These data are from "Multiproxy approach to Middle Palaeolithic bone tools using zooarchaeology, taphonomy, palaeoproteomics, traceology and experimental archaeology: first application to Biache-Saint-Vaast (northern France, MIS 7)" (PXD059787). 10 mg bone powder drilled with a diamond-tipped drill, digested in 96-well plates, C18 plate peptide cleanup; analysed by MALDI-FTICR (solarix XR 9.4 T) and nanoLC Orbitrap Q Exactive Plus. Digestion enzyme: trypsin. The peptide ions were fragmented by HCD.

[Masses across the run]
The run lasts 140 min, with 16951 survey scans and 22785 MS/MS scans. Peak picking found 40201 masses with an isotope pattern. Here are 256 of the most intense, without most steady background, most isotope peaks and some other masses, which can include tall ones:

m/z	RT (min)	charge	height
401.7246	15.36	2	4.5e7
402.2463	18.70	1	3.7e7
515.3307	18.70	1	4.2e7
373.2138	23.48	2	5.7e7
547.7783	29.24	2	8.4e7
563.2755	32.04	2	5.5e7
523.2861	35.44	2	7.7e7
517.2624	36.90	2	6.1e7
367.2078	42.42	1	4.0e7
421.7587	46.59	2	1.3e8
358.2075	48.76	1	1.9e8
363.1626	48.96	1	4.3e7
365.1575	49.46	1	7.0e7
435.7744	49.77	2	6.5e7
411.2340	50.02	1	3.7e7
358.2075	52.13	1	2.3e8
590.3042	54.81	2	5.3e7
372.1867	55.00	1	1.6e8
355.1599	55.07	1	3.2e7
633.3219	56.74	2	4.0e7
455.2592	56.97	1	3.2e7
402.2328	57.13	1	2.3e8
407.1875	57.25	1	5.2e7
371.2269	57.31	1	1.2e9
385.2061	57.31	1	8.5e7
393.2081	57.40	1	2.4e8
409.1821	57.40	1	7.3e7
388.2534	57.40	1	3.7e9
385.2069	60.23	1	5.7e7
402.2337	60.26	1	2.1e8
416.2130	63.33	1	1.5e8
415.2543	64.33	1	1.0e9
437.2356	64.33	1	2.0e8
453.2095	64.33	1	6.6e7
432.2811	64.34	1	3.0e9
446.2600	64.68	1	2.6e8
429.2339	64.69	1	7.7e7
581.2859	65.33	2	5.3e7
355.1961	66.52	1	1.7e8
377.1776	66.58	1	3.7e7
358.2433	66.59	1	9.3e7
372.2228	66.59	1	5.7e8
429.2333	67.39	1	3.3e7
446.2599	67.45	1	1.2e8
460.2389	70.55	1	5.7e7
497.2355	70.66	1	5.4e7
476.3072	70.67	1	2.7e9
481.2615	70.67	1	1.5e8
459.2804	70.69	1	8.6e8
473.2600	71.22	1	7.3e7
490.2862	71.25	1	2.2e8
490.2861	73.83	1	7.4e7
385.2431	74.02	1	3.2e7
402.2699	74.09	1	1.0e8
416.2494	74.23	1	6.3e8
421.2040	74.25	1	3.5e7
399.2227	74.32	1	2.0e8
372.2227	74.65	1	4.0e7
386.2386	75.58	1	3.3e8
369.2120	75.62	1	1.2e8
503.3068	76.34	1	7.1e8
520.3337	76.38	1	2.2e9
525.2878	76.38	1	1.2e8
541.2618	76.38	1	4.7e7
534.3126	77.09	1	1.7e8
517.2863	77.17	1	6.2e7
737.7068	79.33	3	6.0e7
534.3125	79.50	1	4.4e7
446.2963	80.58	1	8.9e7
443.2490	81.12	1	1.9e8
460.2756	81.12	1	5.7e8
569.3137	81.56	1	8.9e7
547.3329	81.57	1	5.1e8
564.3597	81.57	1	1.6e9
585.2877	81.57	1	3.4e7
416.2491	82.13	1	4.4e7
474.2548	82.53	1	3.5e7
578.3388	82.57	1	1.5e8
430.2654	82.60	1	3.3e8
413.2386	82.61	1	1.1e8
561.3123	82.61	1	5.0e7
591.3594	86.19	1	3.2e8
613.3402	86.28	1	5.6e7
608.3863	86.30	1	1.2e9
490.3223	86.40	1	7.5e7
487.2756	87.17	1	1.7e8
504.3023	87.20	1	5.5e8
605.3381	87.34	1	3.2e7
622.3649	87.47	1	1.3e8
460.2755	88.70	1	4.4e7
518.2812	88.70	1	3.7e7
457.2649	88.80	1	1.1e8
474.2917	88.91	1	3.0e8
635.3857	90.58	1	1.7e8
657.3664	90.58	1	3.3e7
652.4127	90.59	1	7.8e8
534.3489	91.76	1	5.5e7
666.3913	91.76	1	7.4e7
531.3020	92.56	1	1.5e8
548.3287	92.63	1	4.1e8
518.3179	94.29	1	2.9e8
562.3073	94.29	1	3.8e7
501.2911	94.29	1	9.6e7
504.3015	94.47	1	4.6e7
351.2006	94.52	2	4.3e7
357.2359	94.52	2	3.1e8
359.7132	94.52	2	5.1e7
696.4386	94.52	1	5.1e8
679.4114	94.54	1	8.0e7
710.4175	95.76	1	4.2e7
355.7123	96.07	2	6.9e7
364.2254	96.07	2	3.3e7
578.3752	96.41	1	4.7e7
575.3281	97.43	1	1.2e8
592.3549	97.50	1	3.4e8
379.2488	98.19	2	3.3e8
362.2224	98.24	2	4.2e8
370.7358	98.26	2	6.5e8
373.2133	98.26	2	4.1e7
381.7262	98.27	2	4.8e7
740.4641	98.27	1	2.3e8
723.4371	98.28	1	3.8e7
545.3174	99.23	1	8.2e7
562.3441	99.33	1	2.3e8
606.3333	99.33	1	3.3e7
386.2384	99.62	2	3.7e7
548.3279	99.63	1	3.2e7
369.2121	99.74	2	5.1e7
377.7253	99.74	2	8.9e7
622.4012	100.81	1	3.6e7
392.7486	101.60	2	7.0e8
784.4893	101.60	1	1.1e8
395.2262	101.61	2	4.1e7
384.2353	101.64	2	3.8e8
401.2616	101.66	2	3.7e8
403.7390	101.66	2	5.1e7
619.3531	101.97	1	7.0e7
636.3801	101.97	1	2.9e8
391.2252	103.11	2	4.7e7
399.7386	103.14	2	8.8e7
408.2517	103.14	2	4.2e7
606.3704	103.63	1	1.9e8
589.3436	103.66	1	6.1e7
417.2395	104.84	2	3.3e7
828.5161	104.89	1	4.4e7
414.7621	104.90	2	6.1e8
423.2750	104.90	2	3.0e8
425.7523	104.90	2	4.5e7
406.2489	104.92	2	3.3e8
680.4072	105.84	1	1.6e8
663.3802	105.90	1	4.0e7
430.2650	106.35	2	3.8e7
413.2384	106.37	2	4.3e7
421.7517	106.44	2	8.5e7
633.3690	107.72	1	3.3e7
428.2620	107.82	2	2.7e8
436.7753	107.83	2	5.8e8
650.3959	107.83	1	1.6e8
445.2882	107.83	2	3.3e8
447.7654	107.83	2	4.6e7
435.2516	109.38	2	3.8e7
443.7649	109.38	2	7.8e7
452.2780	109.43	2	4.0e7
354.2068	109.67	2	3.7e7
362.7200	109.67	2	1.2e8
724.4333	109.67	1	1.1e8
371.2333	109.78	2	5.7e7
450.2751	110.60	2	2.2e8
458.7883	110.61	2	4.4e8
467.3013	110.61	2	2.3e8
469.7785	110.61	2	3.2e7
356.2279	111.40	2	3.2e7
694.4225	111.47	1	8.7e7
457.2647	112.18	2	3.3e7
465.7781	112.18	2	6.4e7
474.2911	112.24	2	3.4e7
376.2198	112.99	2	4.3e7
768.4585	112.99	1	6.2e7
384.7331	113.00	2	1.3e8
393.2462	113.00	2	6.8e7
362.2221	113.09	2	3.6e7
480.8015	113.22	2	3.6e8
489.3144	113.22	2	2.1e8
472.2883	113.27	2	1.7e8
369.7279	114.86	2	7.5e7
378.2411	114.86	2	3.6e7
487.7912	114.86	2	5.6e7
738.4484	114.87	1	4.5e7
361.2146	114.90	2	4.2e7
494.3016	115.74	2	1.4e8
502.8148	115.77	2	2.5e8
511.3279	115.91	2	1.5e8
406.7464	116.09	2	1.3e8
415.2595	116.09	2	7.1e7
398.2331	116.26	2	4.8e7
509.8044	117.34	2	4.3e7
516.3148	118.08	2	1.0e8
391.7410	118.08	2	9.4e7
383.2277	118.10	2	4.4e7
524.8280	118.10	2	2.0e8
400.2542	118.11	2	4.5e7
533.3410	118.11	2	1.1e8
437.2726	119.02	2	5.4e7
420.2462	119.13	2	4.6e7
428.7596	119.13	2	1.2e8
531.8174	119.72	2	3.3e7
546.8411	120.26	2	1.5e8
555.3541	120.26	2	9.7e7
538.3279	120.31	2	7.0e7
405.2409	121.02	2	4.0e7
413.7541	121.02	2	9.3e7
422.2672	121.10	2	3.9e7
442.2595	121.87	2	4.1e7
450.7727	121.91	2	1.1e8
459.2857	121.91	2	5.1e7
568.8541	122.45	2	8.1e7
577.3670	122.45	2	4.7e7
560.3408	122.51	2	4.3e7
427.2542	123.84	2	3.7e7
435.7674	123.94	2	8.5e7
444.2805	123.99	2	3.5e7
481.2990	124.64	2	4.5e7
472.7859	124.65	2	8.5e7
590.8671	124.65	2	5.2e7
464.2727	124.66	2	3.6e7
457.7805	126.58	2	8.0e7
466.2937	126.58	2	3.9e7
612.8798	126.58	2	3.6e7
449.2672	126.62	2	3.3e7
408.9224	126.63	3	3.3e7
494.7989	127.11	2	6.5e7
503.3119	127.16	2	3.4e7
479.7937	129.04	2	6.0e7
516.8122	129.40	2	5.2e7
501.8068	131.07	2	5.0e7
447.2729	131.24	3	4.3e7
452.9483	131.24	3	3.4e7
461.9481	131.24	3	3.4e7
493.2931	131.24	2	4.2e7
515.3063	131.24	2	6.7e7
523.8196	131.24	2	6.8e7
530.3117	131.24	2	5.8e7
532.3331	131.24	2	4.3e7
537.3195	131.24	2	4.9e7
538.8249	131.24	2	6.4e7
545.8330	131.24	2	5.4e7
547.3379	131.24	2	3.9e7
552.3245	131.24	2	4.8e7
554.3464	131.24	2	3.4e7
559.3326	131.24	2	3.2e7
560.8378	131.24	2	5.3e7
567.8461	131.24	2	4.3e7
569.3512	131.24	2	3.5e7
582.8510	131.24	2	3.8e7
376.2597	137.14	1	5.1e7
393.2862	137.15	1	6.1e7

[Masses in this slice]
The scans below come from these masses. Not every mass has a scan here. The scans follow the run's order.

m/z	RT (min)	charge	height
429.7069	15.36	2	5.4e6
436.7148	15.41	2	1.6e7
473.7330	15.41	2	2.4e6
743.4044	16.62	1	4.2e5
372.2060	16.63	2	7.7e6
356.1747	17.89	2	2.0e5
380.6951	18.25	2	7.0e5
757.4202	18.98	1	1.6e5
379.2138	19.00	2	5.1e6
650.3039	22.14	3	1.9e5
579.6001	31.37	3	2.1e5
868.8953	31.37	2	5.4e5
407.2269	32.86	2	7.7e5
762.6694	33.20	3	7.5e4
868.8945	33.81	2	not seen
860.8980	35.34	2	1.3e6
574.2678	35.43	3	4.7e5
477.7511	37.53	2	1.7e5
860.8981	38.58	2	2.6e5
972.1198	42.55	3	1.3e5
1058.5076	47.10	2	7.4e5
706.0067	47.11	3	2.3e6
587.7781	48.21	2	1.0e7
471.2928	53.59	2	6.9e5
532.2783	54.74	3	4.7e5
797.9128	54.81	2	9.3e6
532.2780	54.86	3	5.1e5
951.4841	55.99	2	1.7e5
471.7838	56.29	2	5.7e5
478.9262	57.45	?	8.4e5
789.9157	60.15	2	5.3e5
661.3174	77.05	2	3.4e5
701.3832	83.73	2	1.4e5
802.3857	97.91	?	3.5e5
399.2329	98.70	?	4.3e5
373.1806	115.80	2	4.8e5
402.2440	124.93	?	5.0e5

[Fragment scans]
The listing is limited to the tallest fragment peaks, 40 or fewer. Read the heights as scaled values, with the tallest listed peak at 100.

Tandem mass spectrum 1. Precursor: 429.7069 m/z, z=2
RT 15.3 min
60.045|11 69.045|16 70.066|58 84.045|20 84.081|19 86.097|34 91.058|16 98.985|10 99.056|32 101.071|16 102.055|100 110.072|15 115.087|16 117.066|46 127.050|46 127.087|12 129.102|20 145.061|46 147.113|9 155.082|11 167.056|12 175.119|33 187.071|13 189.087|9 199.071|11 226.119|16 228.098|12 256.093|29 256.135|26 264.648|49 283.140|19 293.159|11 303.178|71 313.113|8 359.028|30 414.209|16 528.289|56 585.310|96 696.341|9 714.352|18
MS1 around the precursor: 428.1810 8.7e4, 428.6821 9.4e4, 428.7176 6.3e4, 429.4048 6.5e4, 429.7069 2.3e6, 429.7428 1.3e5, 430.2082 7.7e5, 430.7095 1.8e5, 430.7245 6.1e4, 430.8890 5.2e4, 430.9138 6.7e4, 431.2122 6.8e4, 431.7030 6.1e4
What each peak is: y1 +R 175.119, y3 +GA 303.178, y5 +PQ 528.289, y5++ 264.648, y6 +G 585.310, y6++ 293.159, y7 +E 714.352, b2 +GS 145.061, y4-NH3 414.209, y5-NH3++ 256.135, y7-H2O 696.341, b2-H2O 127.050, b3-H2O 256.093, b4-H2O 313.113, a2 117.066, int GP-CO 127.087, int GP 155.082, int EG 187.071, int PQ 226.119, int GPQ 283.140, immonium S 60.045, immonium P 70.066, immonium E-H2O 84.045, immonium Q 101.071, immonium E 102.055
Suggested sequence: GSEGPQGAR, near certain, 99%

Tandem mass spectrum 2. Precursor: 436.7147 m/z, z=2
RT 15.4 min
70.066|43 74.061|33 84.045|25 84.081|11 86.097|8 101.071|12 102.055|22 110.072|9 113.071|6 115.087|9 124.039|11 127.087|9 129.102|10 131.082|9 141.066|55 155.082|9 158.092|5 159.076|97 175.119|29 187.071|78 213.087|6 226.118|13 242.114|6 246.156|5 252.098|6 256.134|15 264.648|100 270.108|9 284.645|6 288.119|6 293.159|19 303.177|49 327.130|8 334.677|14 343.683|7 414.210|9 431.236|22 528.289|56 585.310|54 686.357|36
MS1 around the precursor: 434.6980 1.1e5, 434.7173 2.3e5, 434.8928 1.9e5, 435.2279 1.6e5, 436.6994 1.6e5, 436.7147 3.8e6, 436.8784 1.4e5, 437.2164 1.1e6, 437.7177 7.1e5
What each peak is: y1 +R 175.119, y2 +A 246.156, y3 +G 303.177, y4 +Q 431.236, y5 +P 528.289, y5++ 264.648, y6 +G 585.310, y6++ 293.159, y7 +T 686.357, y7++ 343.683, b2 +GE 187.071, b3 +T 288.119, y1-NH3 158.092, y4-NH3 414.210, y5-NH3++ 256.134, y6-NH3++ 284.645, y7-H2O++ 334.677, b3-H2O 270.108, b4-H2O 327.130, a2 159.076, int GP-CO 127.087, int GP 155.082, int PQ 226.118, immonium P 70.066, immonium T 74.061, immonium E-H2O 84.045, immonium Q 101.071, immonium E 102.055
Suggested sequence: GETGPQGAR, near certain, 99%

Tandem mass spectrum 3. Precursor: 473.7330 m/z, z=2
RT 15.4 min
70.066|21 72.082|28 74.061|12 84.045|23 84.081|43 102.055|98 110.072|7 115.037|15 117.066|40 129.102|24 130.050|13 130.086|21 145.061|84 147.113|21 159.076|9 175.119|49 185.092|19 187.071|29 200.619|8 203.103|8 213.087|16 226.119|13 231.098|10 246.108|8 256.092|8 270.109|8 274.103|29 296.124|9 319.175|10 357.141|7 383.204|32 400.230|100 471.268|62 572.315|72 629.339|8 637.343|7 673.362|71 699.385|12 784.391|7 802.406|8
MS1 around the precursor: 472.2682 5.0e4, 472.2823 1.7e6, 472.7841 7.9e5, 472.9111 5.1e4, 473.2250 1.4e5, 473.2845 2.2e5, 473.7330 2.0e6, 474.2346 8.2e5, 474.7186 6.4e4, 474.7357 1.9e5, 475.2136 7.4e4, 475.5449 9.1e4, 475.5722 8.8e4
What each peak is: y1 +R 175.119, y3 +PQ 400.230, y4 +A 471.268, y5 +T 572.315, y6 +T 673.362, y7 +E 802.406, b2 +SG 145.061, b3 +E 274.103, y3-NH3 383.204, y7-H2O 784.391, b3-H2O 256.092, b4-H2O 357.141, a2 117.066, a3 246.108, int GE-CO 159.076, int TT-H2O 185.092, int GE 187.071, int TT 203.103, int ET-H2O 213.087, int PQ 226.119, int ET 231.098, immonium P 70.066, immonium T 74.061, immonium E-H2O 84.045, immonium E 102.055
Suggested sequence: SGETTAPQR, near certain, 99%

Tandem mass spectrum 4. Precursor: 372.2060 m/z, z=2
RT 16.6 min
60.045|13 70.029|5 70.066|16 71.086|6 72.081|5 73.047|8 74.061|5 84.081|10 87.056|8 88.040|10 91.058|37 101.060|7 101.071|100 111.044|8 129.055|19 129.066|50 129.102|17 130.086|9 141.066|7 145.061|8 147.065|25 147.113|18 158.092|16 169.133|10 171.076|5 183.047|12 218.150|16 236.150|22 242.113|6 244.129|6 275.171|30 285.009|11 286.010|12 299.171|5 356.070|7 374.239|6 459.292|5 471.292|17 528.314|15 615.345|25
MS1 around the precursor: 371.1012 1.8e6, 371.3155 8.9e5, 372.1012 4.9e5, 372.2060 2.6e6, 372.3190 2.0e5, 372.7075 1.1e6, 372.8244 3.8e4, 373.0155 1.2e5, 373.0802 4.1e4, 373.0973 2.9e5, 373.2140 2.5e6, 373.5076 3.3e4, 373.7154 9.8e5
What each peak is: y1 +K 147.113, y2 +A 218.150, y3 +G 275.171, y4 +V 374.239, y5 +P 471.292, y5++ 236.150, y6 +G 528.314, y7 +S 615.345, b2 +GA 129.066, y1-H2O 129.102, y1-NH3 130.086, y7-H2O++ 299.171, a2 101.071, int SG 145.061, int SGP 242.113, immonium S 60.045, immonium P 70.066, immonium V 72.081, immonium K-NH3 84.081
Suggested sequence: GASGPVGAK, near certain, 99%

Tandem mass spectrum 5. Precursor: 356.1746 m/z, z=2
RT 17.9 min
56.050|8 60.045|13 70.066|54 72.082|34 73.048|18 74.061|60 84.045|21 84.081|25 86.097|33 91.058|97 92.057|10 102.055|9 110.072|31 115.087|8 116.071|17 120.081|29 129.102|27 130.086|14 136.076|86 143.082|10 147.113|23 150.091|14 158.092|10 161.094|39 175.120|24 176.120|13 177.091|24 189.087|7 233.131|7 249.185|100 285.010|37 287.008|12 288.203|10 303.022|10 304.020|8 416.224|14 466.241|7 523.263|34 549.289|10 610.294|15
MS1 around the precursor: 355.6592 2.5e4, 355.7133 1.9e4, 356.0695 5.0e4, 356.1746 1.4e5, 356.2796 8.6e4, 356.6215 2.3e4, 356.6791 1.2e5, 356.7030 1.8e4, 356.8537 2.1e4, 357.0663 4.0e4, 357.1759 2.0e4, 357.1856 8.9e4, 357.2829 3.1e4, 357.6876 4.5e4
What each peak is: y1 +R 175.120, y4 +GSF 466.241, y5 +G 523.263, y6 +S 610.294, b2 +TS 189.087, y1-NH3 158.092, a1 74.061, a2 161.094, immonium S 60.045, immonium F 120.081
Suggested sequence: TSGGSFR, likely, 75%

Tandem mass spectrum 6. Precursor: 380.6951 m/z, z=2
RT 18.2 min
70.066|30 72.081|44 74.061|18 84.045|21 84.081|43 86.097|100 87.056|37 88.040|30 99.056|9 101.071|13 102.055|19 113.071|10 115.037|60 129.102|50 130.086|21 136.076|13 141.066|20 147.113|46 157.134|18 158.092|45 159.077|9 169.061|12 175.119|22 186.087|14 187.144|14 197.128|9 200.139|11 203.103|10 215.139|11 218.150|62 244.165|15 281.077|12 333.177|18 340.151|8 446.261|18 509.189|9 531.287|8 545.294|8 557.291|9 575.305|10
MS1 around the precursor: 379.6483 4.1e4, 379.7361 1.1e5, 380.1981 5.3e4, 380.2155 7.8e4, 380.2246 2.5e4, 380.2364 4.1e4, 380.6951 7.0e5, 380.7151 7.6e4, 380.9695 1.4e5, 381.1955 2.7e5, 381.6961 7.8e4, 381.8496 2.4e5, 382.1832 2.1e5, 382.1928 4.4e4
What each peak is: y1 +K 147.113, y2 +A 218.150, y3 +D 333.177, y4 +I 446.261, y5 +E 575.305, b2 +NA 186.087, y1-H2O 129.102, y1-NH3 130.086, y2-H2O 200.139, y5-H2O 557.291, b2-NH3 169.061, a1 87.056, a2 158.092, immonium E-H2O 84.045, immonium K-NH3 84.081, immonium L/I 86.097, immonium D 88.040, immonium E 102.055
Suggested sequence: NAEIDAK, near certain, 98%

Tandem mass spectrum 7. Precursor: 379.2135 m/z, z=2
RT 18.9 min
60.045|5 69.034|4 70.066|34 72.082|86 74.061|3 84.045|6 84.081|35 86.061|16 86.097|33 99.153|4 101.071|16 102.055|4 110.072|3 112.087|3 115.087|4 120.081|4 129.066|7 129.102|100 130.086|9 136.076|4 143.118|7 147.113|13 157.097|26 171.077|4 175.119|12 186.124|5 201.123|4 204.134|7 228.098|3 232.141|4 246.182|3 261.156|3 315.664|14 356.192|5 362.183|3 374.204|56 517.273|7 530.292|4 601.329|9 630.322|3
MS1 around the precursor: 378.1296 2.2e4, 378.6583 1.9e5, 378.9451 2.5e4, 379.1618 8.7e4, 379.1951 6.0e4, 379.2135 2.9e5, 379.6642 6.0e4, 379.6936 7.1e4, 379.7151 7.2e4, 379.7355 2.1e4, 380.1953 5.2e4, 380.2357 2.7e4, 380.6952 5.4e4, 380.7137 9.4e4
What each peak is: y1 +K 147.113, y2 +G 204.134, y3 +G 261.156, y4 +P[Oxidation] 374.204, y6 +GV 530.292, y7 +A 601.329, b2 +GV 157.097, y1-NH3 130.086, y2-H2O 186.124, y4-H2O 356.192, a2 129.102, int AG-CO 101.071, int AG 129.066, int P[Oxidation]G 171.077, int P[Oxidation]GG 228.098, immonium P 70.066, immonium V 72.082, immonium K-NH3 84.081
Suggested sequence: GVAGVP[Oxidation]GGK, very likely, 90%

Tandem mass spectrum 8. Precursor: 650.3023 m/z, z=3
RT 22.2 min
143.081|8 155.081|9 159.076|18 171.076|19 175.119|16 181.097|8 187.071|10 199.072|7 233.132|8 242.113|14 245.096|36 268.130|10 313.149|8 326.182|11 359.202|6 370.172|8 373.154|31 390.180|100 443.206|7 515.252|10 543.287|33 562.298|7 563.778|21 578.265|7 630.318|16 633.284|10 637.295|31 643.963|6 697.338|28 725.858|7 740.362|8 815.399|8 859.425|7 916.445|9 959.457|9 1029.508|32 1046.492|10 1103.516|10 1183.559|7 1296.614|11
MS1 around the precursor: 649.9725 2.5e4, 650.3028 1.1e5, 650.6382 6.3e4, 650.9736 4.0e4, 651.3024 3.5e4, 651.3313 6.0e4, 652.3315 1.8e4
What each peak is: y1 +R 175.119, y8 859.425, y9 +G 916.445, y10++ +P[Oxidation] 515.252, y11++ +P 563.778, y12 +G 1183.559, y13 +P[Oxidation] 1296.614, y14++ +P 697.338, b2 +GE 187.071, a2 159.076, int P[Oxidation]GA 242.113, int GPP[Oxidation] 268.130, int P[Oxidation]GAA 313.149, int P[Oxidation]GAAG 370.172
Suggested sequence: GEP[Oxidation]GAAGPP[Oxidation]GPP[Oxidation]GPSGEEGKR, likely, 70%

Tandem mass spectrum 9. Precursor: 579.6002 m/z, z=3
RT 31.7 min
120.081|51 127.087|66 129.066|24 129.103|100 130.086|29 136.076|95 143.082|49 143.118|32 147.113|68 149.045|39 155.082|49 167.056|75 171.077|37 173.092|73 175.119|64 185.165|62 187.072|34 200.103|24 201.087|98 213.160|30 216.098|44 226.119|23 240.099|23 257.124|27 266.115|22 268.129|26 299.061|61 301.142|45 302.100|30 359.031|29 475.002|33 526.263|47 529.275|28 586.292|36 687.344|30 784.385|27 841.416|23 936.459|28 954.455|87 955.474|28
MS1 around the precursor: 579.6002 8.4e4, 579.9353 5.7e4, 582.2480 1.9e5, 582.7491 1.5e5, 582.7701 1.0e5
What each peak is: y1 +R 175.119, y5 529.275, y6 +G 586.292, y7 +T 687.344, y8 +P 784.385, y9 +G 841.416, y10 +P[Oxidation] 954.455, y11++ +P 526.263, b3 +DGE 302.100, y10-H2O 936.459, int AGA 200.103, int GPA 226.119, int GAQ 257.124, int GPP[Oxidation] 268.129
Suggested sequence: DGEAGAQGPP[Oxidation]GPTGPAGER, very likely, 90%

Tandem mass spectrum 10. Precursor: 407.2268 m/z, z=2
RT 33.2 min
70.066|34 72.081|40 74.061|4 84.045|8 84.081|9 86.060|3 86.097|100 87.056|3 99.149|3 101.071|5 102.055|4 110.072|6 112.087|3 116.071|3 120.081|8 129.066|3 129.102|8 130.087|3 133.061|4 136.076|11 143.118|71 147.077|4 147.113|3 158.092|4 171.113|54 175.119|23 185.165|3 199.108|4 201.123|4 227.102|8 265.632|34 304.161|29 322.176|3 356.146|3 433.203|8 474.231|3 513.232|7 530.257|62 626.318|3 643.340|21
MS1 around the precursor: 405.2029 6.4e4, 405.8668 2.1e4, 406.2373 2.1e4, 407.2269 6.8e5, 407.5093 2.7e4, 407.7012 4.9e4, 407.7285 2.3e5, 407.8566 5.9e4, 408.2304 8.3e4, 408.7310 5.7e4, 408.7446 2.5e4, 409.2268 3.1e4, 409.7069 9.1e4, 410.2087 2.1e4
What each peak is: y1 +R 175.119, y2 +E 304.161, y3 +E 433.203, y4 +P 530.257, y4++ 265.632, y5 +L 643.340, y5++ 322.176, b2 +AV 171.113, y1-NH3 158.092, y4-NH3 513.232, y5-NH3 626.318, a2 143.118, int PE-CO 199.108, int PE 227.102, int PEE 356.146, immonium P 70.066, immonium V 72.081, immonium E-H2O 84.045, immonium L/I 86.097, immonium E 102.055, immonium R-NH3 112.087
Suggested sequence: AVLPEER, near certain, 98%

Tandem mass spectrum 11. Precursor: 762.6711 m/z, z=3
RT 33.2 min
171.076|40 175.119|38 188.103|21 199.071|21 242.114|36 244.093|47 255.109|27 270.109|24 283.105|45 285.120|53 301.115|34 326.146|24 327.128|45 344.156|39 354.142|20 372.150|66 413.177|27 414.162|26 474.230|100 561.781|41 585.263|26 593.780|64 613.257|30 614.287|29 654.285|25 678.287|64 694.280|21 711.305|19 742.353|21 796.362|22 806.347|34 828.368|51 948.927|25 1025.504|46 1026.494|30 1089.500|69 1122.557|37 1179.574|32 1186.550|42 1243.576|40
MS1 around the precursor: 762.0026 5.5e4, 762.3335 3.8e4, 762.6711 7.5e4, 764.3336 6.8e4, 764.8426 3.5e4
What each peak is: y1 +R 175.119, y4 +P[Oxidation]GE 474.230, y6 +GM[Oxidation] 678.287, y7 +Q 806.347, y10 +P[Oxidation]GL 1089.500, y11 +P 1186.550, y11++ 593.780, y12 +G 1243.576, y3-NH3 344.156, y6-CH4SO 614.287, y7-CH4SO 742.353, y10-CH4SO 1025.504, y11-CH4SO 1122.557, y11-CH4SO++ 561.781, y11-NH3++ 585.263, y12-CH4SO 1179.574, int GPS 242.114
Suggested sequence: GSP[Oxidation]GPSGTP[Oxidation]GDTGPP[Oxidation]GLQGM[Oxidation]P[Oxidation]GER, long shot, 35%

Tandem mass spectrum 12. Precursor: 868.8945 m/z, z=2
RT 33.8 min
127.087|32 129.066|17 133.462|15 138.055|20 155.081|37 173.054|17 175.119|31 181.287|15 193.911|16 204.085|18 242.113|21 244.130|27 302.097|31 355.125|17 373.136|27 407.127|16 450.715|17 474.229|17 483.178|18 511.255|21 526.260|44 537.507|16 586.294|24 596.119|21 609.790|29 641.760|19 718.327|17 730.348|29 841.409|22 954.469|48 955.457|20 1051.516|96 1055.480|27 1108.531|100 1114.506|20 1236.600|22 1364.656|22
Same neutral mass as scan 9, at another charge, but 2 min later. The peaks in common include scan 9's b3, y1, y6, y9, y10 and y11++.
What each peak is: y1 +R 175.119, y6 586.294, y9 +GPT 841.409, y10 +P[Oxidation] 954.469, y11 +P 1051.516, y11++ 526.260, y12 +G 1108.531, y13 +Q 1236.600, y15 +GA 1364.656, b2 +DG 173.054, b3 +E 302.097, b4 +A 373.136, y5-H2O 511.255, y13-H2O++ 609.790, b4-H2O 355.125, b6-H2O 483.178, int GP-CO 127.087, int AG 129.066, int GP 155.081
Suggested sequence: DGEAGAQGPP[Oxidation]GPTGPAGER, likely, 70%

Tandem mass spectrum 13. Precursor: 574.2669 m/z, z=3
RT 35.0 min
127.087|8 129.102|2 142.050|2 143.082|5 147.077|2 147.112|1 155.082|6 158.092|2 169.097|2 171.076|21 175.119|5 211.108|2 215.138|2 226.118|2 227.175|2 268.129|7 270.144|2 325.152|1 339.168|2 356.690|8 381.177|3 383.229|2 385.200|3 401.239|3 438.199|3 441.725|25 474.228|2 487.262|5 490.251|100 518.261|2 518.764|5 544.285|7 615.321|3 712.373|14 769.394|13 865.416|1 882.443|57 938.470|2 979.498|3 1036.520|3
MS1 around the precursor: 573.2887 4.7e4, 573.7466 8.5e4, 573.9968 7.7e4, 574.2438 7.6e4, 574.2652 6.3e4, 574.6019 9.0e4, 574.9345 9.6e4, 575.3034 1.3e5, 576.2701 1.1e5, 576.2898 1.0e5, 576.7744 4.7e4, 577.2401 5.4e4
Compared with scan 9, this peptide measures about 16.00 Da lighter. The peaks in common include that scan's y1. Shifted by that mass, divided by the ion's charge: scan 9's y10 to 938.470, y11++ to 518.261.
What each peak is: y1 +R 175.119, y10 938.470, y11++ +P 518.261, y1-NH3 158.092
Suggested sequence: DGEAGAQGPPGPTGPAGER, toss-up, 60%

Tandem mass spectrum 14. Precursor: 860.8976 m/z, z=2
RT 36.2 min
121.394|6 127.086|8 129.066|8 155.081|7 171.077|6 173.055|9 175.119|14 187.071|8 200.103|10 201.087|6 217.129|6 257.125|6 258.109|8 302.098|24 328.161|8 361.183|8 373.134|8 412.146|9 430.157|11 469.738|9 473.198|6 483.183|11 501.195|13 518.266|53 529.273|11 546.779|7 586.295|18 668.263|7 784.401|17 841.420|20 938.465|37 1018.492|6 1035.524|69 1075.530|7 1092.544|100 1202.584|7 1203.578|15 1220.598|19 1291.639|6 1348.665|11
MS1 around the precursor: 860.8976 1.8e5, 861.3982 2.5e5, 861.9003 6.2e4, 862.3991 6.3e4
Against scan 9, this peptide measures about 16.00 Da lighter. Recurring here: that scan's b3, y1, y5, y6, y8 and y9. Moved by the same mass, divided by the ion's charge: that scan's y10 to 938.465, y11++ to 518.266.
What each peak is: y1 +R 175.119, y3 +GE 361.183, y5 +PA 529.273, y6 +G 586.295, y8 +PT 784.401, y9 +G 841.420, y10 +P 938.465, y10++ 469.738, y11 +P 1035.524, y11++ 518.266, y12 +G 1092.544, y12++ 546.779, y13 +Q 1220.598, y14 +A 1291.639, y15 +G 1348.665, b2 +DG 173.055, b3 +E 302.098, b4 +A 373.134, b5 +G 430.157, b6 +A 501.195, y11-NH3 1018.492, y12-NH3 1075.530, y13-H2O 1202.584, y13-NH3 1203.578, b5-H2O 412.146, b6-H2O 483.183, b8-H2O 668.263, a6 473.198, int GP-CO 127.086, int AG 129.066, int GP 155.081, int GE 187.071, int AQ 200.103, int EA 201.087, int GAQ 257.125, int GEA 258.109, int AGAQ 328.161
Suggested sequence: DGEAGAQGPPGPTGPAGER, near certain, 99%

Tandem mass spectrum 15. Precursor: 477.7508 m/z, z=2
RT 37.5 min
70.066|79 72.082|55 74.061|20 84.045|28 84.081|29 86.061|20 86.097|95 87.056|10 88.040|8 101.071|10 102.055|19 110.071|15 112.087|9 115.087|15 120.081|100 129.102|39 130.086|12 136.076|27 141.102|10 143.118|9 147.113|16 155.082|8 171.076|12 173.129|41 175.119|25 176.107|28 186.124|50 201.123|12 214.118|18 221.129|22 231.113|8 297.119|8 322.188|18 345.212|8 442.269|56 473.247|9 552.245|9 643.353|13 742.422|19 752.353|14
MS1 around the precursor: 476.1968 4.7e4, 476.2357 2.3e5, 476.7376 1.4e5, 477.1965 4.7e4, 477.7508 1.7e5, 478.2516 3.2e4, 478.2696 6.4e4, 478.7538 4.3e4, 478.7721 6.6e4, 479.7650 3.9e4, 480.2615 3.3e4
What each peak is: y1 +K 147.113, y3 +PT 345.212, y4 +P 442.269, y1-H2O 129.102, y1-NH3 130.086, b2-H2O 231.113, a2 221.129, immonium P 70.066, immonium T 74.061, immonium K-NH3 84.081, immonium F 120.081, immonium Y 136.076
Suggested sequence: FTTYPPTK, likely, 65%

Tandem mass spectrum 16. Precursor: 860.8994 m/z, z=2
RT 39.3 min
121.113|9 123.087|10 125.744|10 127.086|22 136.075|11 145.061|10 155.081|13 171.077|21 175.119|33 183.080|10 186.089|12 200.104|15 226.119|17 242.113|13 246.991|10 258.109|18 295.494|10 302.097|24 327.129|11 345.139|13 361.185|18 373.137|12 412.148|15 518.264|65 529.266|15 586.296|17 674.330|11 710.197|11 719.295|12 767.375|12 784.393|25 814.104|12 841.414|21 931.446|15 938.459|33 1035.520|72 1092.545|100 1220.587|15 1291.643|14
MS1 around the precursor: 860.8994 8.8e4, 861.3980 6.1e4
Same precursor as scan 14, but 3 min later. Recurring here: scan 14's y8, y9, y10, y11, y11++, y12, y13 and y14.
What each peak is: y1 +R 175.119, y3 +GE 361.185, y5 +PA 529.266, y6 +G 586.296, y8 +PT 784.393, y9 +G 841.414, y10 +P 938.459, y11 +P 1035.520, y11++ 518.264, y12 +G 1092.545, y13 +Q 1220.587, y14 +A 1291.643, b3 +DGE 302.097, b4 +A 373.137, y8-NH3 767.375, b5-H2O 412.148, a2 145.061, a4 345.139, int GP-CO 127.086, int GP 155.081, int AQ 200.104, int GPA 226.119, int GEA 258.109
Suggested sequence: DGEAGAQGPPGPTGPAGER, near certain, 99%

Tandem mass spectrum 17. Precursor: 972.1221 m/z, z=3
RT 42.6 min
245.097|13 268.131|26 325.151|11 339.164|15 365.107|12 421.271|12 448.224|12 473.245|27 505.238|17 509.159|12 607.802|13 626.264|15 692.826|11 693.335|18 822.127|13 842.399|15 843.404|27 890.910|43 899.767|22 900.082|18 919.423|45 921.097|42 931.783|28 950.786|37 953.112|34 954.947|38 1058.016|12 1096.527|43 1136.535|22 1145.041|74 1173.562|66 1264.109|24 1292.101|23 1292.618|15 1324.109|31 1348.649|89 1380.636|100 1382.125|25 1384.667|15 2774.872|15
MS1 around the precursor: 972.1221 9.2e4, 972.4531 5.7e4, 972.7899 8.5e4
What each peak is: y5 473.245, y9 843.404, y15 1384.667, y15++ 692.826, y18++ +P[Oxidation]GE 842.399, y19++ +P 890.910, y20++ +G 919.423, y21++ +A 954.947, y24++ +P[Oxidation]GL 1096.527, y25++ +P 1145.041, y26++ +G 1173.562, y29++ +GPM[Oxidation] 1324.109, y30++ +P[Oxidation] 1380.636, y31+++ +P 953.112, b3 +GPP[Oxidation] 268.131, b4 +G 325.151, b7 +PM[Oxidation]G 626.264, y25-NH3++ 1136.535, prec-CH4SO+++ 950.786, int PM[Oxidation] 245.097, int AGPP[Oxidation] 339.164
Suggested sequence: GPP[Oxidation]GPM[Oxidation]GPP[Oxidation]GLAGPP[Oxidation]GEAGREGAP[Oxidation]GAEGAP[Oxidation]GR, long shot, 25%; alternatively GPP[Oxidation]GP[Oxidation]MGPP[Oxidation]GLAGPP[Oxidation]GEAGREGAP[Oxidation]GAEGAP[Oxidation]GR, long shot, 10%
Same sequence; the site is what is uncertain.

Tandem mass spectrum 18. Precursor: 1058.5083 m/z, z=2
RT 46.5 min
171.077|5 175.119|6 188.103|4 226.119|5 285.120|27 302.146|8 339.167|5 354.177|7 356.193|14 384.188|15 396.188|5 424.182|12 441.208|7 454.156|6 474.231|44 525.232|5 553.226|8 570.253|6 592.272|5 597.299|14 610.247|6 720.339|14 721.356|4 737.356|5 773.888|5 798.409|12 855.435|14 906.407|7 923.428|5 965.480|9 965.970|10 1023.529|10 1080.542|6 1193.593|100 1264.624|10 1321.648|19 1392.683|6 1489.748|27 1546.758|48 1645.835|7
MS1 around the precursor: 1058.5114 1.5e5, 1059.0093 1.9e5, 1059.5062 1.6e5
What each peak is: y1 +R 175.119, y4 +P[Oxidation]GE 474.231, y8 798.409, y9 +G 855.435, y11 +PA 1023.529, y12 +G 1080.542, y13 +P[Oxidation] 1193.593, y13++ 597.299, y14 +A 1264.624, y15 +G 1321.648, y16 +A 1392.683, y17 +P 1489.748, y18 +G 1546.758, y18++ 773.888, y19 +V 1645.835, y22++ +P[Oxidation]GN 965.480, b6 570.253, b11 923.428, b5-NH3 454.156, b6-NH3 553.226, b7-NH3 610.247, b11-NH3 906.407, int P[Oxidation]G 171.077, int GPA 226.119, int P[Oxidation]GN 285.120, int AP[Oxidation]GP 339.167, int P[Oxidation]GNV 384.188, int P[Oxidation]GPAG 396.188, int P[Oxidation]GNVG 441.208
Suggested sequence: GEP[Oxidation]GNVGPAGAP[Oxidation]GPAGPGGIP[Oxidation]GER, likely, 70%

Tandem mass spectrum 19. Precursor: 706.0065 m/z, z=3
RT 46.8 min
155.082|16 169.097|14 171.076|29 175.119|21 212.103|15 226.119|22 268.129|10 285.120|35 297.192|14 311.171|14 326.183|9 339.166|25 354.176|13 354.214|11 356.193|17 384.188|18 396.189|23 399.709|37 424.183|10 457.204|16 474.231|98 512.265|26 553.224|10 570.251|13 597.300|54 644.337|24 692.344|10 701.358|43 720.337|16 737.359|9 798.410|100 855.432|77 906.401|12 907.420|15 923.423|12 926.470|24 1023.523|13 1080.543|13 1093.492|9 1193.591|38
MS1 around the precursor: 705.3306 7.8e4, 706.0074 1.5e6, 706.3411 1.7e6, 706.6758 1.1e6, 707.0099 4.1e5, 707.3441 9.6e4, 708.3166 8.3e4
What each peak is: y1 +R 175.119, y4 +P[Oxidation]GE 474.231, y6 +GI 644.337, y7 +G 701.358, y8 +P 798.410, y8++ 399.709, y9 +G 855.432, y10 +A 926.470, y11 +P 1023.523, y11++ 512.265, y12 +G 1080.543, y13 +P[Oxidation] 1193.591, y13++ 597.300, b6 570.251, b11 923.423, b13 +P[Oxidation]G 1093.492, y4-NH3 457.204, b6-NH3 553.224, b11-NH3 906.401, int GP 155.082, int PA 169.097, int P[Oxidation]G 171.076, int GPG 212.103, int GPA 226.119, int P[Oxidation]GP 268.129, int P[Oxidation]GN 285.120, int AP[Oxidation]GP 339.166, int P[Oxidation]GNV 384.188, int P[Oxidation]GPAG 396.189
Suggested sequence: GEP[Oxidation]GNVGPAGAP[Oxidation]GPAGPGGIP[Oxidation]GER, long shot, 35%

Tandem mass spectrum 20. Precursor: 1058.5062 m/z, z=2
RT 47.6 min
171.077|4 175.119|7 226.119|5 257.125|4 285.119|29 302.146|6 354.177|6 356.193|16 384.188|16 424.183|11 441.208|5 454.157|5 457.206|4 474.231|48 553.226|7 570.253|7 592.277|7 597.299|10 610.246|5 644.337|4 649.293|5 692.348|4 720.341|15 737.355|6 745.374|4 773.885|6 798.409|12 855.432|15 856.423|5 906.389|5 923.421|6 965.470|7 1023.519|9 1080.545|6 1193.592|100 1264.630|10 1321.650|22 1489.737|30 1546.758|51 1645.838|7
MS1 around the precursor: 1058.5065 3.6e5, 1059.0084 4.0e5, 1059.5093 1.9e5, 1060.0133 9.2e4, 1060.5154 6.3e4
What each peak is: y1 +R 175.119, y4 +P[Oxidation]GE 474.231, y6 +GI 644.337, y8 +PG 798.409, y9 +G 855.432, y11 +PA 1023.519, y12 +G 1080.545, y13 +P[Oxidation] 1193.592, y13++ 597.299, y14 +A 1264.630, y15 +G 1321.650, y17 +PA 1489.737, y17++ 745.374, y18 +G 1546.758, y18++ 773.885, y19 +V 1645.838, y22++ +P[Oxidation]GN 965.470, b6 570.253, b11 923.421, y4-NH3 457.206, b5-NH3 454.157, b6-NH3 553.226, b7-NH3 610.246, b11-NH3 906.389, int P[Oxidation]G 171.077, int GPA 226.119, int P[Oxidation]GN 285.119, int P[Oxidation]GNV 384.188, int P[Oxidation]GNVG 441.208
Suggested sequence: GEP[Oxidation]GNVGPAGAP[Oxidation]GPAGPGGIP[Oxidation]GER, likely, 70%

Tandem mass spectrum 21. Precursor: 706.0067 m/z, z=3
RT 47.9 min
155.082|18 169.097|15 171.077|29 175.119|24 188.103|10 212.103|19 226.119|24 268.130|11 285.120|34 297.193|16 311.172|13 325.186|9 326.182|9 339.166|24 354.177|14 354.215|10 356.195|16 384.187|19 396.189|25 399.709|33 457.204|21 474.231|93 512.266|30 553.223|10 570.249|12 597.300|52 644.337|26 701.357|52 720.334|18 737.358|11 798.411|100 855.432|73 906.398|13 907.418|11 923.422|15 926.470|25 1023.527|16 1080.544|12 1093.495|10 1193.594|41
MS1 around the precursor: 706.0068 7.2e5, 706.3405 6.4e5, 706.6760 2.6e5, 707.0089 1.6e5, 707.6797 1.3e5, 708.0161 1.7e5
What each peak is: y1 +R 175.119, y4 +P[Oxidation]GE 474.231, y6 +GI 644.337, y7 +G 701.357, y8 +P 798.411, y8++ 399.709, y9 +G 855.432, y10 +A 926.470, y11 +P 1023.527, y11++ 512.266, y12 +G 1080.544, y13 +P[Oxidation] 1193.594, y13++ 597.300, b6 570.249, b11 923.422, b13 +P[Oxidation]G 1093.495, y4-NH3 457.204, b6-NH3 553.223, b11-NH3 906.398, int GP 155.082, int PA 169.097, int P[Oxidation]G 171.077, int GPG 212.103, int GPA 226.119, int P[Oxidation]GP 268.130, int P[Oxidation]GN 285.120, int VGPA 325.186, int AP[Oxidation]GP 339.166, int P[Oxidation]GNV 384.187, int P[Oxidation]GPAG 396.189
Suggested sequence: GEP[Oxidation]GNVGPAGAP[Oxidation]GPAGPGGIP[Oxidation]GER, long shot, 35%

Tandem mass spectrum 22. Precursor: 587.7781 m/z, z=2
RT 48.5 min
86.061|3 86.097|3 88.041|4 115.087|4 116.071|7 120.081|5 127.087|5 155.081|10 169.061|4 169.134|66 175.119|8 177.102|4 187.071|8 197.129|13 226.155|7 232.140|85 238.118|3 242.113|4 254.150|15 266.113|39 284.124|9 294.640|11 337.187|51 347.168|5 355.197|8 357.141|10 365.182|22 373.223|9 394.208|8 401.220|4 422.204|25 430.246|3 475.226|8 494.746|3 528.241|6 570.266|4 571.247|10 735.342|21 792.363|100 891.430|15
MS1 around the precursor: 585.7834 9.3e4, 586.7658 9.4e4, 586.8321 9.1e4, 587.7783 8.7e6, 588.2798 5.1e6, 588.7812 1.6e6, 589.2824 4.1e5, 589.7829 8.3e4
What each peak is: y1 +R 175.119, y2 +G 232.140, y3 +D 347.168, y5 +GA 475.226, y6++ +P[Oxidation] 294.640, y7 +F 735.342, y8 +G 792.363, y9 +V 891.430, y10++ +P 494.746, b2 +EG 187.071, b3 +P 284.124, y6-H2O 570.266, y6-NH3 571.247, b2-H2O 169.061, b3-H2O 266.113, b4-H2O 365.182, b5-H2O 422.204, int GP-CO 127.087, int GP 155.081, int PV-CO 169.134, int PV 197.129, int P[Oxidation]GA 242.113, int GPV 254.150, int P[Oxidation]GAD 357.141, int PVGF 401.220, immonium F 120.081
Suggested sequence: EGPVGFP[Oxidation]GADGR, very likely, 90%

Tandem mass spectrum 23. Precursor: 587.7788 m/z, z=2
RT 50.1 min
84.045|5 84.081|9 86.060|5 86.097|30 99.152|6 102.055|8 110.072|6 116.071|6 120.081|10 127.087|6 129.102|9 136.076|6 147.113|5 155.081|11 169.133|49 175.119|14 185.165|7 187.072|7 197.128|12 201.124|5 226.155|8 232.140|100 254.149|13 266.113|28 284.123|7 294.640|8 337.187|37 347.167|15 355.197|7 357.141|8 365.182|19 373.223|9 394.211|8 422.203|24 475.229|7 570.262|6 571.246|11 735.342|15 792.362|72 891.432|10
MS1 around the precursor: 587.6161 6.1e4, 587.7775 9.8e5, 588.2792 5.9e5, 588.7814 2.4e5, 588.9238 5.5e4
Same precursor as scan 22, but 2 min later. Recurring here: that scan's y1, y2, y3, y5, y6++, y7, y8 and y9.
What each peak is: y1 +R 175.119, y2 +G 232.140, y3 +D 347.167, y5 +GA 475.229, y6++ +P[Oxidation] 294.640, y7 +F 735.342, y8 +G 792.362, y9 +V 891.432, b2 +EG 187.072, b3 +P 284.123, y6-H2O 570.262, y6-NH3 571.246, b3-H2O 266.113, b4-H2O 365.182, b5-H2O 422.203, a1 102.055, int GP-CO 127.087, int GP 155.081, int PV-CO 169.133, int PV 197.128, int GPV 254.149, int P[Oxidation]GAD 357.141, immonium E-H2O 84.045, immonium F 120.081
Suggested sequence: EGPVGFP[Oxidation]GADGR, very likely, 90%

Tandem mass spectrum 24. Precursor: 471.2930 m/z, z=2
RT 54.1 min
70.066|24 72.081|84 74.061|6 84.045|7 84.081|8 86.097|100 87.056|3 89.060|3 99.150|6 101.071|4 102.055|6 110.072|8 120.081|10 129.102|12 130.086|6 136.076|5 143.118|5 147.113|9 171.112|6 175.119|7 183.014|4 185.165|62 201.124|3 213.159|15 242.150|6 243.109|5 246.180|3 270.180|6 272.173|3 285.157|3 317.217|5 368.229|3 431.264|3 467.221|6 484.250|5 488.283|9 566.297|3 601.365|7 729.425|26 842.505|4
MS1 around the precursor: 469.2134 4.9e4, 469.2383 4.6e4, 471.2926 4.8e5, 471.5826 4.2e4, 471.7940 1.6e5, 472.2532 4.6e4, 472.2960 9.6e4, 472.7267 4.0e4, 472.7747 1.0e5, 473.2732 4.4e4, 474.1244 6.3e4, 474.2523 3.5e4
What each peak is: y1 +K 147.113, y2 +V 246.180, y3 +A 317.217, y4 +N 431.264, y5 +G 488.283, y6 +L 601.365, y8 +GA 729.425, y9 +L 842.505, b2 +VL 213.159, b3 +G 270.180, y1-H2O 129.102, y1-NH3 130.086, a2 185.165, int LG-CO 143.118, int LG 171.112, int LGA 242.150, int GNA 243.109, int LGN 285.157, immonium V 72.081, immonium K-NH3 84.081, immonium L/I 86.097, immonium N 87.056
Suggested sequence: VLGALGNAVK, near certain, 99%

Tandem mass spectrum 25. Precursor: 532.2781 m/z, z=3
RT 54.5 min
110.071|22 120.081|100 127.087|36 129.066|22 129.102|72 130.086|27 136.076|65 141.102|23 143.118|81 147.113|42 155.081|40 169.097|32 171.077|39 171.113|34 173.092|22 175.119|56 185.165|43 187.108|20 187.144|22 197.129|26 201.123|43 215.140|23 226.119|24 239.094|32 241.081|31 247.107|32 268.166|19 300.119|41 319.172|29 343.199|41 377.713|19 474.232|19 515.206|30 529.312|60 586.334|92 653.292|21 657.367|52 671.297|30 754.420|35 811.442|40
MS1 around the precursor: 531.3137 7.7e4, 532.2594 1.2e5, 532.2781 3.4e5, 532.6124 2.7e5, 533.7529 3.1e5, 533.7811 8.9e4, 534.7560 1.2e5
What each peak is: y1 +R 175.119, y3 +GS 319.172, y5 +PI 529.312, y6 +G 586.334, y7 +A 657.367, y8 +P 754.420, y8++ 377.713, y9 +G 811.442, b2 +GL 171.113, a2 143.118, int GPA 226.119, int GPI 268.166, int P[Oxidation]GE 300.119, int P[Oxidation]GESGA 515.206
Suggested sequence: GLP[Oxidation]GESGAVGPAGPIGSR, long shot, 30%

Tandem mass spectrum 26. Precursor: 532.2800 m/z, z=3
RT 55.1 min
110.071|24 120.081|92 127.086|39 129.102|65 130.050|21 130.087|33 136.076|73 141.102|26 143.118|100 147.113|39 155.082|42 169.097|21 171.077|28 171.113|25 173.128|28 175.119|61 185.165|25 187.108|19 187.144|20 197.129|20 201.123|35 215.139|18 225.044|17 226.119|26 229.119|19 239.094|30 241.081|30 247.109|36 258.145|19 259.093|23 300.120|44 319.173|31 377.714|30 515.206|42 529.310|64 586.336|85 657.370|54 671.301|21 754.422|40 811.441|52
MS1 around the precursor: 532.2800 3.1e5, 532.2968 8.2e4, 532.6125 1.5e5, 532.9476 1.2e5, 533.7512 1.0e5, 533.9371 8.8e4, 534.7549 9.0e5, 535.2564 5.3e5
What each peak is: y1 +R 175.119, y3 +GS 319.173, y5 +PI 529.310, y6 +G 586.336, y7 +A 657.370, y8 +P 754.422, y8++ 377.714, y9 +G 811.441, b2 +GL 171.113, a2 143.118, int GPA 226.119, int IGS 258.145, int P[Oxidation]GE 300.120
Suggested sequence: GLP[Oxidation]GESGAVGPAGPIGSR, long shot, 35%

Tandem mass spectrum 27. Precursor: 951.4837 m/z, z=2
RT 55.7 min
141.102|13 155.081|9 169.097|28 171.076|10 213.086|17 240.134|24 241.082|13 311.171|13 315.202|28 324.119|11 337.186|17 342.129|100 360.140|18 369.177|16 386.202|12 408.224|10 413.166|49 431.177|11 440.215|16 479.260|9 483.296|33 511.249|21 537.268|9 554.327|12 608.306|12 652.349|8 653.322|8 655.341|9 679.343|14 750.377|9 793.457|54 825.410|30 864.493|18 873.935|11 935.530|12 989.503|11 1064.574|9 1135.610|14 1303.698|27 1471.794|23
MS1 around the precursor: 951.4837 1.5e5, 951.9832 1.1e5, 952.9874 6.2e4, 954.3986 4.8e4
What each peak is: y3 +PAK 315.202, y5 +PA 483.296, y6 +A 554.327, y9 +PAA 793.457, y10 +A 864.493, y11 +A 935.530, y12 +E 1064.574, y13 +A 1135.610, y15 +PA 1303.698, y15++ 652.349, y17 +PA 1471.794, b3 +[Acetyl]-SET 360.140, b4 +A 431.177, b2-H2O 241.082, b3-H2O 342.129, b4-H2O 413.166, int AP-CO 141.102, int AP 169.097, int APA 240.134, int APAA 311.171, int APAP 337.186, int PAAE 369.177, int PAPAA 408.224, int PAAEA 440.215, int PAAAPA 479.260, int PAAEAA 511.249, int PAPAAE 537.268
Suggested sequence: [Acetyl]-SETAPAPAAEAAPAAAPAPAK, near certain, 99%

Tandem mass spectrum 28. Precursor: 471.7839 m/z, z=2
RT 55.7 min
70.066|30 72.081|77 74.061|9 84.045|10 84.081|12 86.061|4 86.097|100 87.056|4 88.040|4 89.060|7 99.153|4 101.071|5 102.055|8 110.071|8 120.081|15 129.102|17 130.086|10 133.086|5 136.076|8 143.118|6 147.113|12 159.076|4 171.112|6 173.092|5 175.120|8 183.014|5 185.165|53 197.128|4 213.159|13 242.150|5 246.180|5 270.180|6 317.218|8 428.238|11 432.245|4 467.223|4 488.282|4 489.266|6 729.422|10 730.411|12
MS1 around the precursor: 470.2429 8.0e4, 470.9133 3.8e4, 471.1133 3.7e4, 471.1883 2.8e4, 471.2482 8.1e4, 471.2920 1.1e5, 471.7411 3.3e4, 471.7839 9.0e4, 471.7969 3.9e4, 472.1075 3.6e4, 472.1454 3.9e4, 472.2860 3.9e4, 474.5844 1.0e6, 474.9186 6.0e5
Relative to scan 24, the neutral mass is about 0.98 Da heavier. Recurring here: that scan's b2, b3, y1, y2 and y3. Shifted by that mass: that scan's y4 to 432.245, y5 to 489.266, y8 to 730.411.
What each peak is: y1 +K 147.113, y2 +V 246.180, y3 +A 317.218, y4 +N[Deamidated] 432.245, y5 +G 489.266, y8 +GAL 730.411, b2 +VL 213.159, b3 +G 270.180, y1-H2O 129.102, y1-NH3 130.086, a2 185.165, int LG-CO 143.118, int LG 171.112, int LGA 242.150, immonium V 72.081, immonium K-NH3 84.081, immonium L/I 86.097
Suggested sequence: VLGALGN[Deamidated]AVK, near certain, 99%

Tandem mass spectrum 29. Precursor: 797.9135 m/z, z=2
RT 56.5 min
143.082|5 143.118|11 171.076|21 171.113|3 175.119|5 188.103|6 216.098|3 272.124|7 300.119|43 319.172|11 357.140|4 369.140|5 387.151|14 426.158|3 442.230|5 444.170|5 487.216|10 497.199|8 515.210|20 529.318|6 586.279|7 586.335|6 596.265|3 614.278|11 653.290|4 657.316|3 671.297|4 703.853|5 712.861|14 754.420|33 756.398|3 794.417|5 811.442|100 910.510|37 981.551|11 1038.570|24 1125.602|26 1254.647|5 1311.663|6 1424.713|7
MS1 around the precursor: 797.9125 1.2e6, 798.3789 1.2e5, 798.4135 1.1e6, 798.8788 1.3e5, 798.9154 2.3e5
What each peak is: y1 +R 175.119, y3 +GS 319.172, y6 +GPI 586.335, y8 +PA 754.420, y9 +G 811.442, y10 +V 910.510, y11 +A 981.551, y12 +G 1038.570, y13 +S 1125.602, y14 +E 1254.647, y15 +G 1311.663, y16 +P[Oxidation] 1424.713, y16++ 712.861, b2 +GL 171.113, b7 614.278, y9-NH3 794.417, y16-H2O++ 703.853, b7-H2O 596.265, a2 143.118, a7 586.279, int P[Oxidation]G-CO 143.082, int P[Oxidation]G 171.076, int SGA 216.098, int P[Oxidation]GE 300.119, int P[Oxidation]GES 387.151, int P[Oxidation]GESG 444.170, int P[Oxidation]GESGA 515.210
Suggested sequence: GLP[Oxidation]GESGAVGPAGPIGSR, very likely, 90%

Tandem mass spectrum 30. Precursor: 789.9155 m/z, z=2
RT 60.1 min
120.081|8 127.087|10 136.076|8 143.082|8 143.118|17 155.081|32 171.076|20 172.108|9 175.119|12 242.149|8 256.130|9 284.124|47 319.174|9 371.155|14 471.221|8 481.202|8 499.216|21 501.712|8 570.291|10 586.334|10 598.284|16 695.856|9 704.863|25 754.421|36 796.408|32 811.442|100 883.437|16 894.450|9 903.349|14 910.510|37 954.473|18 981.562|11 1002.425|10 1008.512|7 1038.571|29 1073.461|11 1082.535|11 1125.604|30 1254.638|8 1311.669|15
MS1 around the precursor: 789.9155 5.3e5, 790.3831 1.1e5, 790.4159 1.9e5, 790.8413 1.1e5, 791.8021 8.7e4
Compared with scan 29, this peptide measures about 16.00 Da lighter. Shared peaks include that scan's y6, y8, y9, y10, y12, y13, y14 and y15. Moved by the same mass, divided by the ion's charge: that scan's b7 to 598.284, y16++ to 704.863.
What each peak is: y1 +R 175.119, y3 +GS 319.174, y6 +GPI 586.334, y8 +PA 754.421, y9 +G 811.442, y10 +V 910.510, y12 +GA 1038.571, y13 +S 1125.604, y14 +E 1254.638, y15 +G 1311.669, y16++ +P 704.863, b7 598.284, y16-H2O++ 695.856, a2 143.118, a7 570.291, int PG-CO 127.087, int PG 155.081, int PGE 284.124, int PGES 371.155, int PGESGA 499.216
Suggested sequence: GLPGESGAVGPAGPIGSR, near certain, 99%

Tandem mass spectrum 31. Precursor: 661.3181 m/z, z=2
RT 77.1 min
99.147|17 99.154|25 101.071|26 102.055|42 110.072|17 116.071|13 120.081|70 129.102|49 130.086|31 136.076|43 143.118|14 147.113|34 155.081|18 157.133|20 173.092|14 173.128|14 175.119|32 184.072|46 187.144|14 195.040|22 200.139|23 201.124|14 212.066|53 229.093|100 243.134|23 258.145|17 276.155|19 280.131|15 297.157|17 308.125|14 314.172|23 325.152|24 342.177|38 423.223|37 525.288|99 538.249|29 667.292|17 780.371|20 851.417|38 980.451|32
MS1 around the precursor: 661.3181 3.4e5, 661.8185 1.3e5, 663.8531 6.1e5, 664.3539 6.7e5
What each peak is: y1 +K 147.113, y2 +E 276.155, y3 +F 423.223, y4 +D 538.249, y5 +E 667.292, y6 +L 780.371, y7 +A 851.417, y8 +E 980.451, b2 +NN 229.093, b3 +L 342.177, y1-H2O 129.102, y1-NH3 130.086, y2-H2O 258.145, b2-NH3 212.066, b3-NH3 325.152, int LE 243.134, int LEA 314.172, immonium E 102.055, immonium F 120.081
Suggested sequence: NNLEALEDFEK, near certain, 99%

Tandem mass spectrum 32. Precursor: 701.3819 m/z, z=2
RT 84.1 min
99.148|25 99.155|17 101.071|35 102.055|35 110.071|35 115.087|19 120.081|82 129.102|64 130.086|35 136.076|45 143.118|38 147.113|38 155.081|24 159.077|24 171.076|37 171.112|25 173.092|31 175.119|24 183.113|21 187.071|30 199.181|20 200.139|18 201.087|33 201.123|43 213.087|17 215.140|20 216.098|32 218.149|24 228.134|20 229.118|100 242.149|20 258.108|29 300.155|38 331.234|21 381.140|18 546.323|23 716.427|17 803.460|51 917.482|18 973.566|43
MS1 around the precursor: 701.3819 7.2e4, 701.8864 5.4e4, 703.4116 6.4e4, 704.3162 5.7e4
What each peak is: y1 +K 147.113, y2 +A 218.149, y3 +L 331.234, y5 +TN 546.323, y7 +GL 716.427, y8 +S 803.460, y10 +GL 973.566, b2 +ID 229.118, b3 +A 300.155, y1-H2O 129.102, y1-NH3 130.086, y2-H2O 200.139, a2 201.123, int AEG 258.108, immonium E 102.055
Suggested sequence: IDAEGLSGLTNLAK, near certain, 99%

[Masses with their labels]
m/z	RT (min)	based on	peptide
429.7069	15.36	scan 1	GSEGPQGAR
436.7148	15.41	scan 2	GETGPQGAR
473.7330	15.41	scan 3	SGETTAPQR
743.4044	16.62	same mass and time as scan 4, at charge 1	GASGPVGAK
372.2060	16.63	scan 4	GASGPVGAK
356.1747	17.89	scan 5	TSGGSFR (uncertain)
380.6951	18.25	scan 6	NAEIDAK
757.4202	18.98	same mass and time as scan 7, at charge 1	GVAGVP[Oxidation]GGK
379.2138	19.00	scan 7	GVAGVP[Oxidation]GGK
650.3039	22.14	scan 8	GEP[Oxidation]GAAGPP[Oxidation]GPP[Oxidation]GPSGEEGKR (uncertain)
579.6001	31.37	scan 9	DGEAGAQGPP[Oxidation]GPTGPAGER
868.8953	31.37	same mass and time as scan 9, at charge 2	DGEAGAQGPP[Oxidation]GPTGPAGER
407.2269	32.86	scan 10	AVLPEER
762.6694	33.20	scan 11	GSP[Oxidation]GPSGTP[Oxidation]GDTGPP[Oxidation]GLQGM[Oxidation]P[Oxidation]GER (only a guess)
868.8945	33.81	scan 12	DGEAGAQGPP[Oxidation]GPTGPAGER (uncertain)
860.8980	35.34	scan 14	DGEAGAQGPPGPTGPAGER
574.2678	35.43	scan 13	DGEAGAQGPPGPTGPAGER (uncertain)
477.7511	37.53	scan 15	FTTYPPTK (uncertain)
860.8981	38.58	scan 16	DGEAGAQGPPGPTGPAGER
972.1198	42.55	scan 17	GPP[Oxidation]GPM[Oxidation]GPP[Oxidation]GLAGPP[Oxidation]GEAGREGAP[Oxidation]GAEGAP[Oxidation]GR (only a guess)
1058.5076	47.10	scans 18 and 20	GEP[Oxidation]GNVGPAGAP[Oxidation]GPAGPGGIP[Oxidation]GER (uncertain)
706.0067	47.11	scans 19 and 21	GEP[Oxidation]GNVGPAGAP[Oxidation]GPAGPGGIP[Oxidation]GER (only a guess)
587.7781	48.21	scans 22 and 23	EGPVGFP[Oxidation]GADGR
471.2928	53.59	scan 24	VLGALGNAVK
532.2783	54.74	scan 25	GLP[Oxidation]GESGAVGPAGPIGSR (only a guess)
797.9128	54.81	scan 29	GLP[Oxidation]GESGAVGPAGPIGSR
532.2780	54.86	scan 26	GLP[Oxidation]GESGAVGPAGPIGSR (only a guess)
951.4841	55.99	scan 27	[Acetyl]-SETAPAPAAEAAPAAAPAPAK
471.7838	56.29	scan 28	VLGALGN[Deamidated]AVK
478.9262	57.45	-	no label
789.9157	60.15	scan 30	GLPGESGAVGPAGPIGSR
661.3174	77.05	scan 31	NNLEALEDFEK
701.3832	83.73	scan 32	IDAEGLSGLTNLAK
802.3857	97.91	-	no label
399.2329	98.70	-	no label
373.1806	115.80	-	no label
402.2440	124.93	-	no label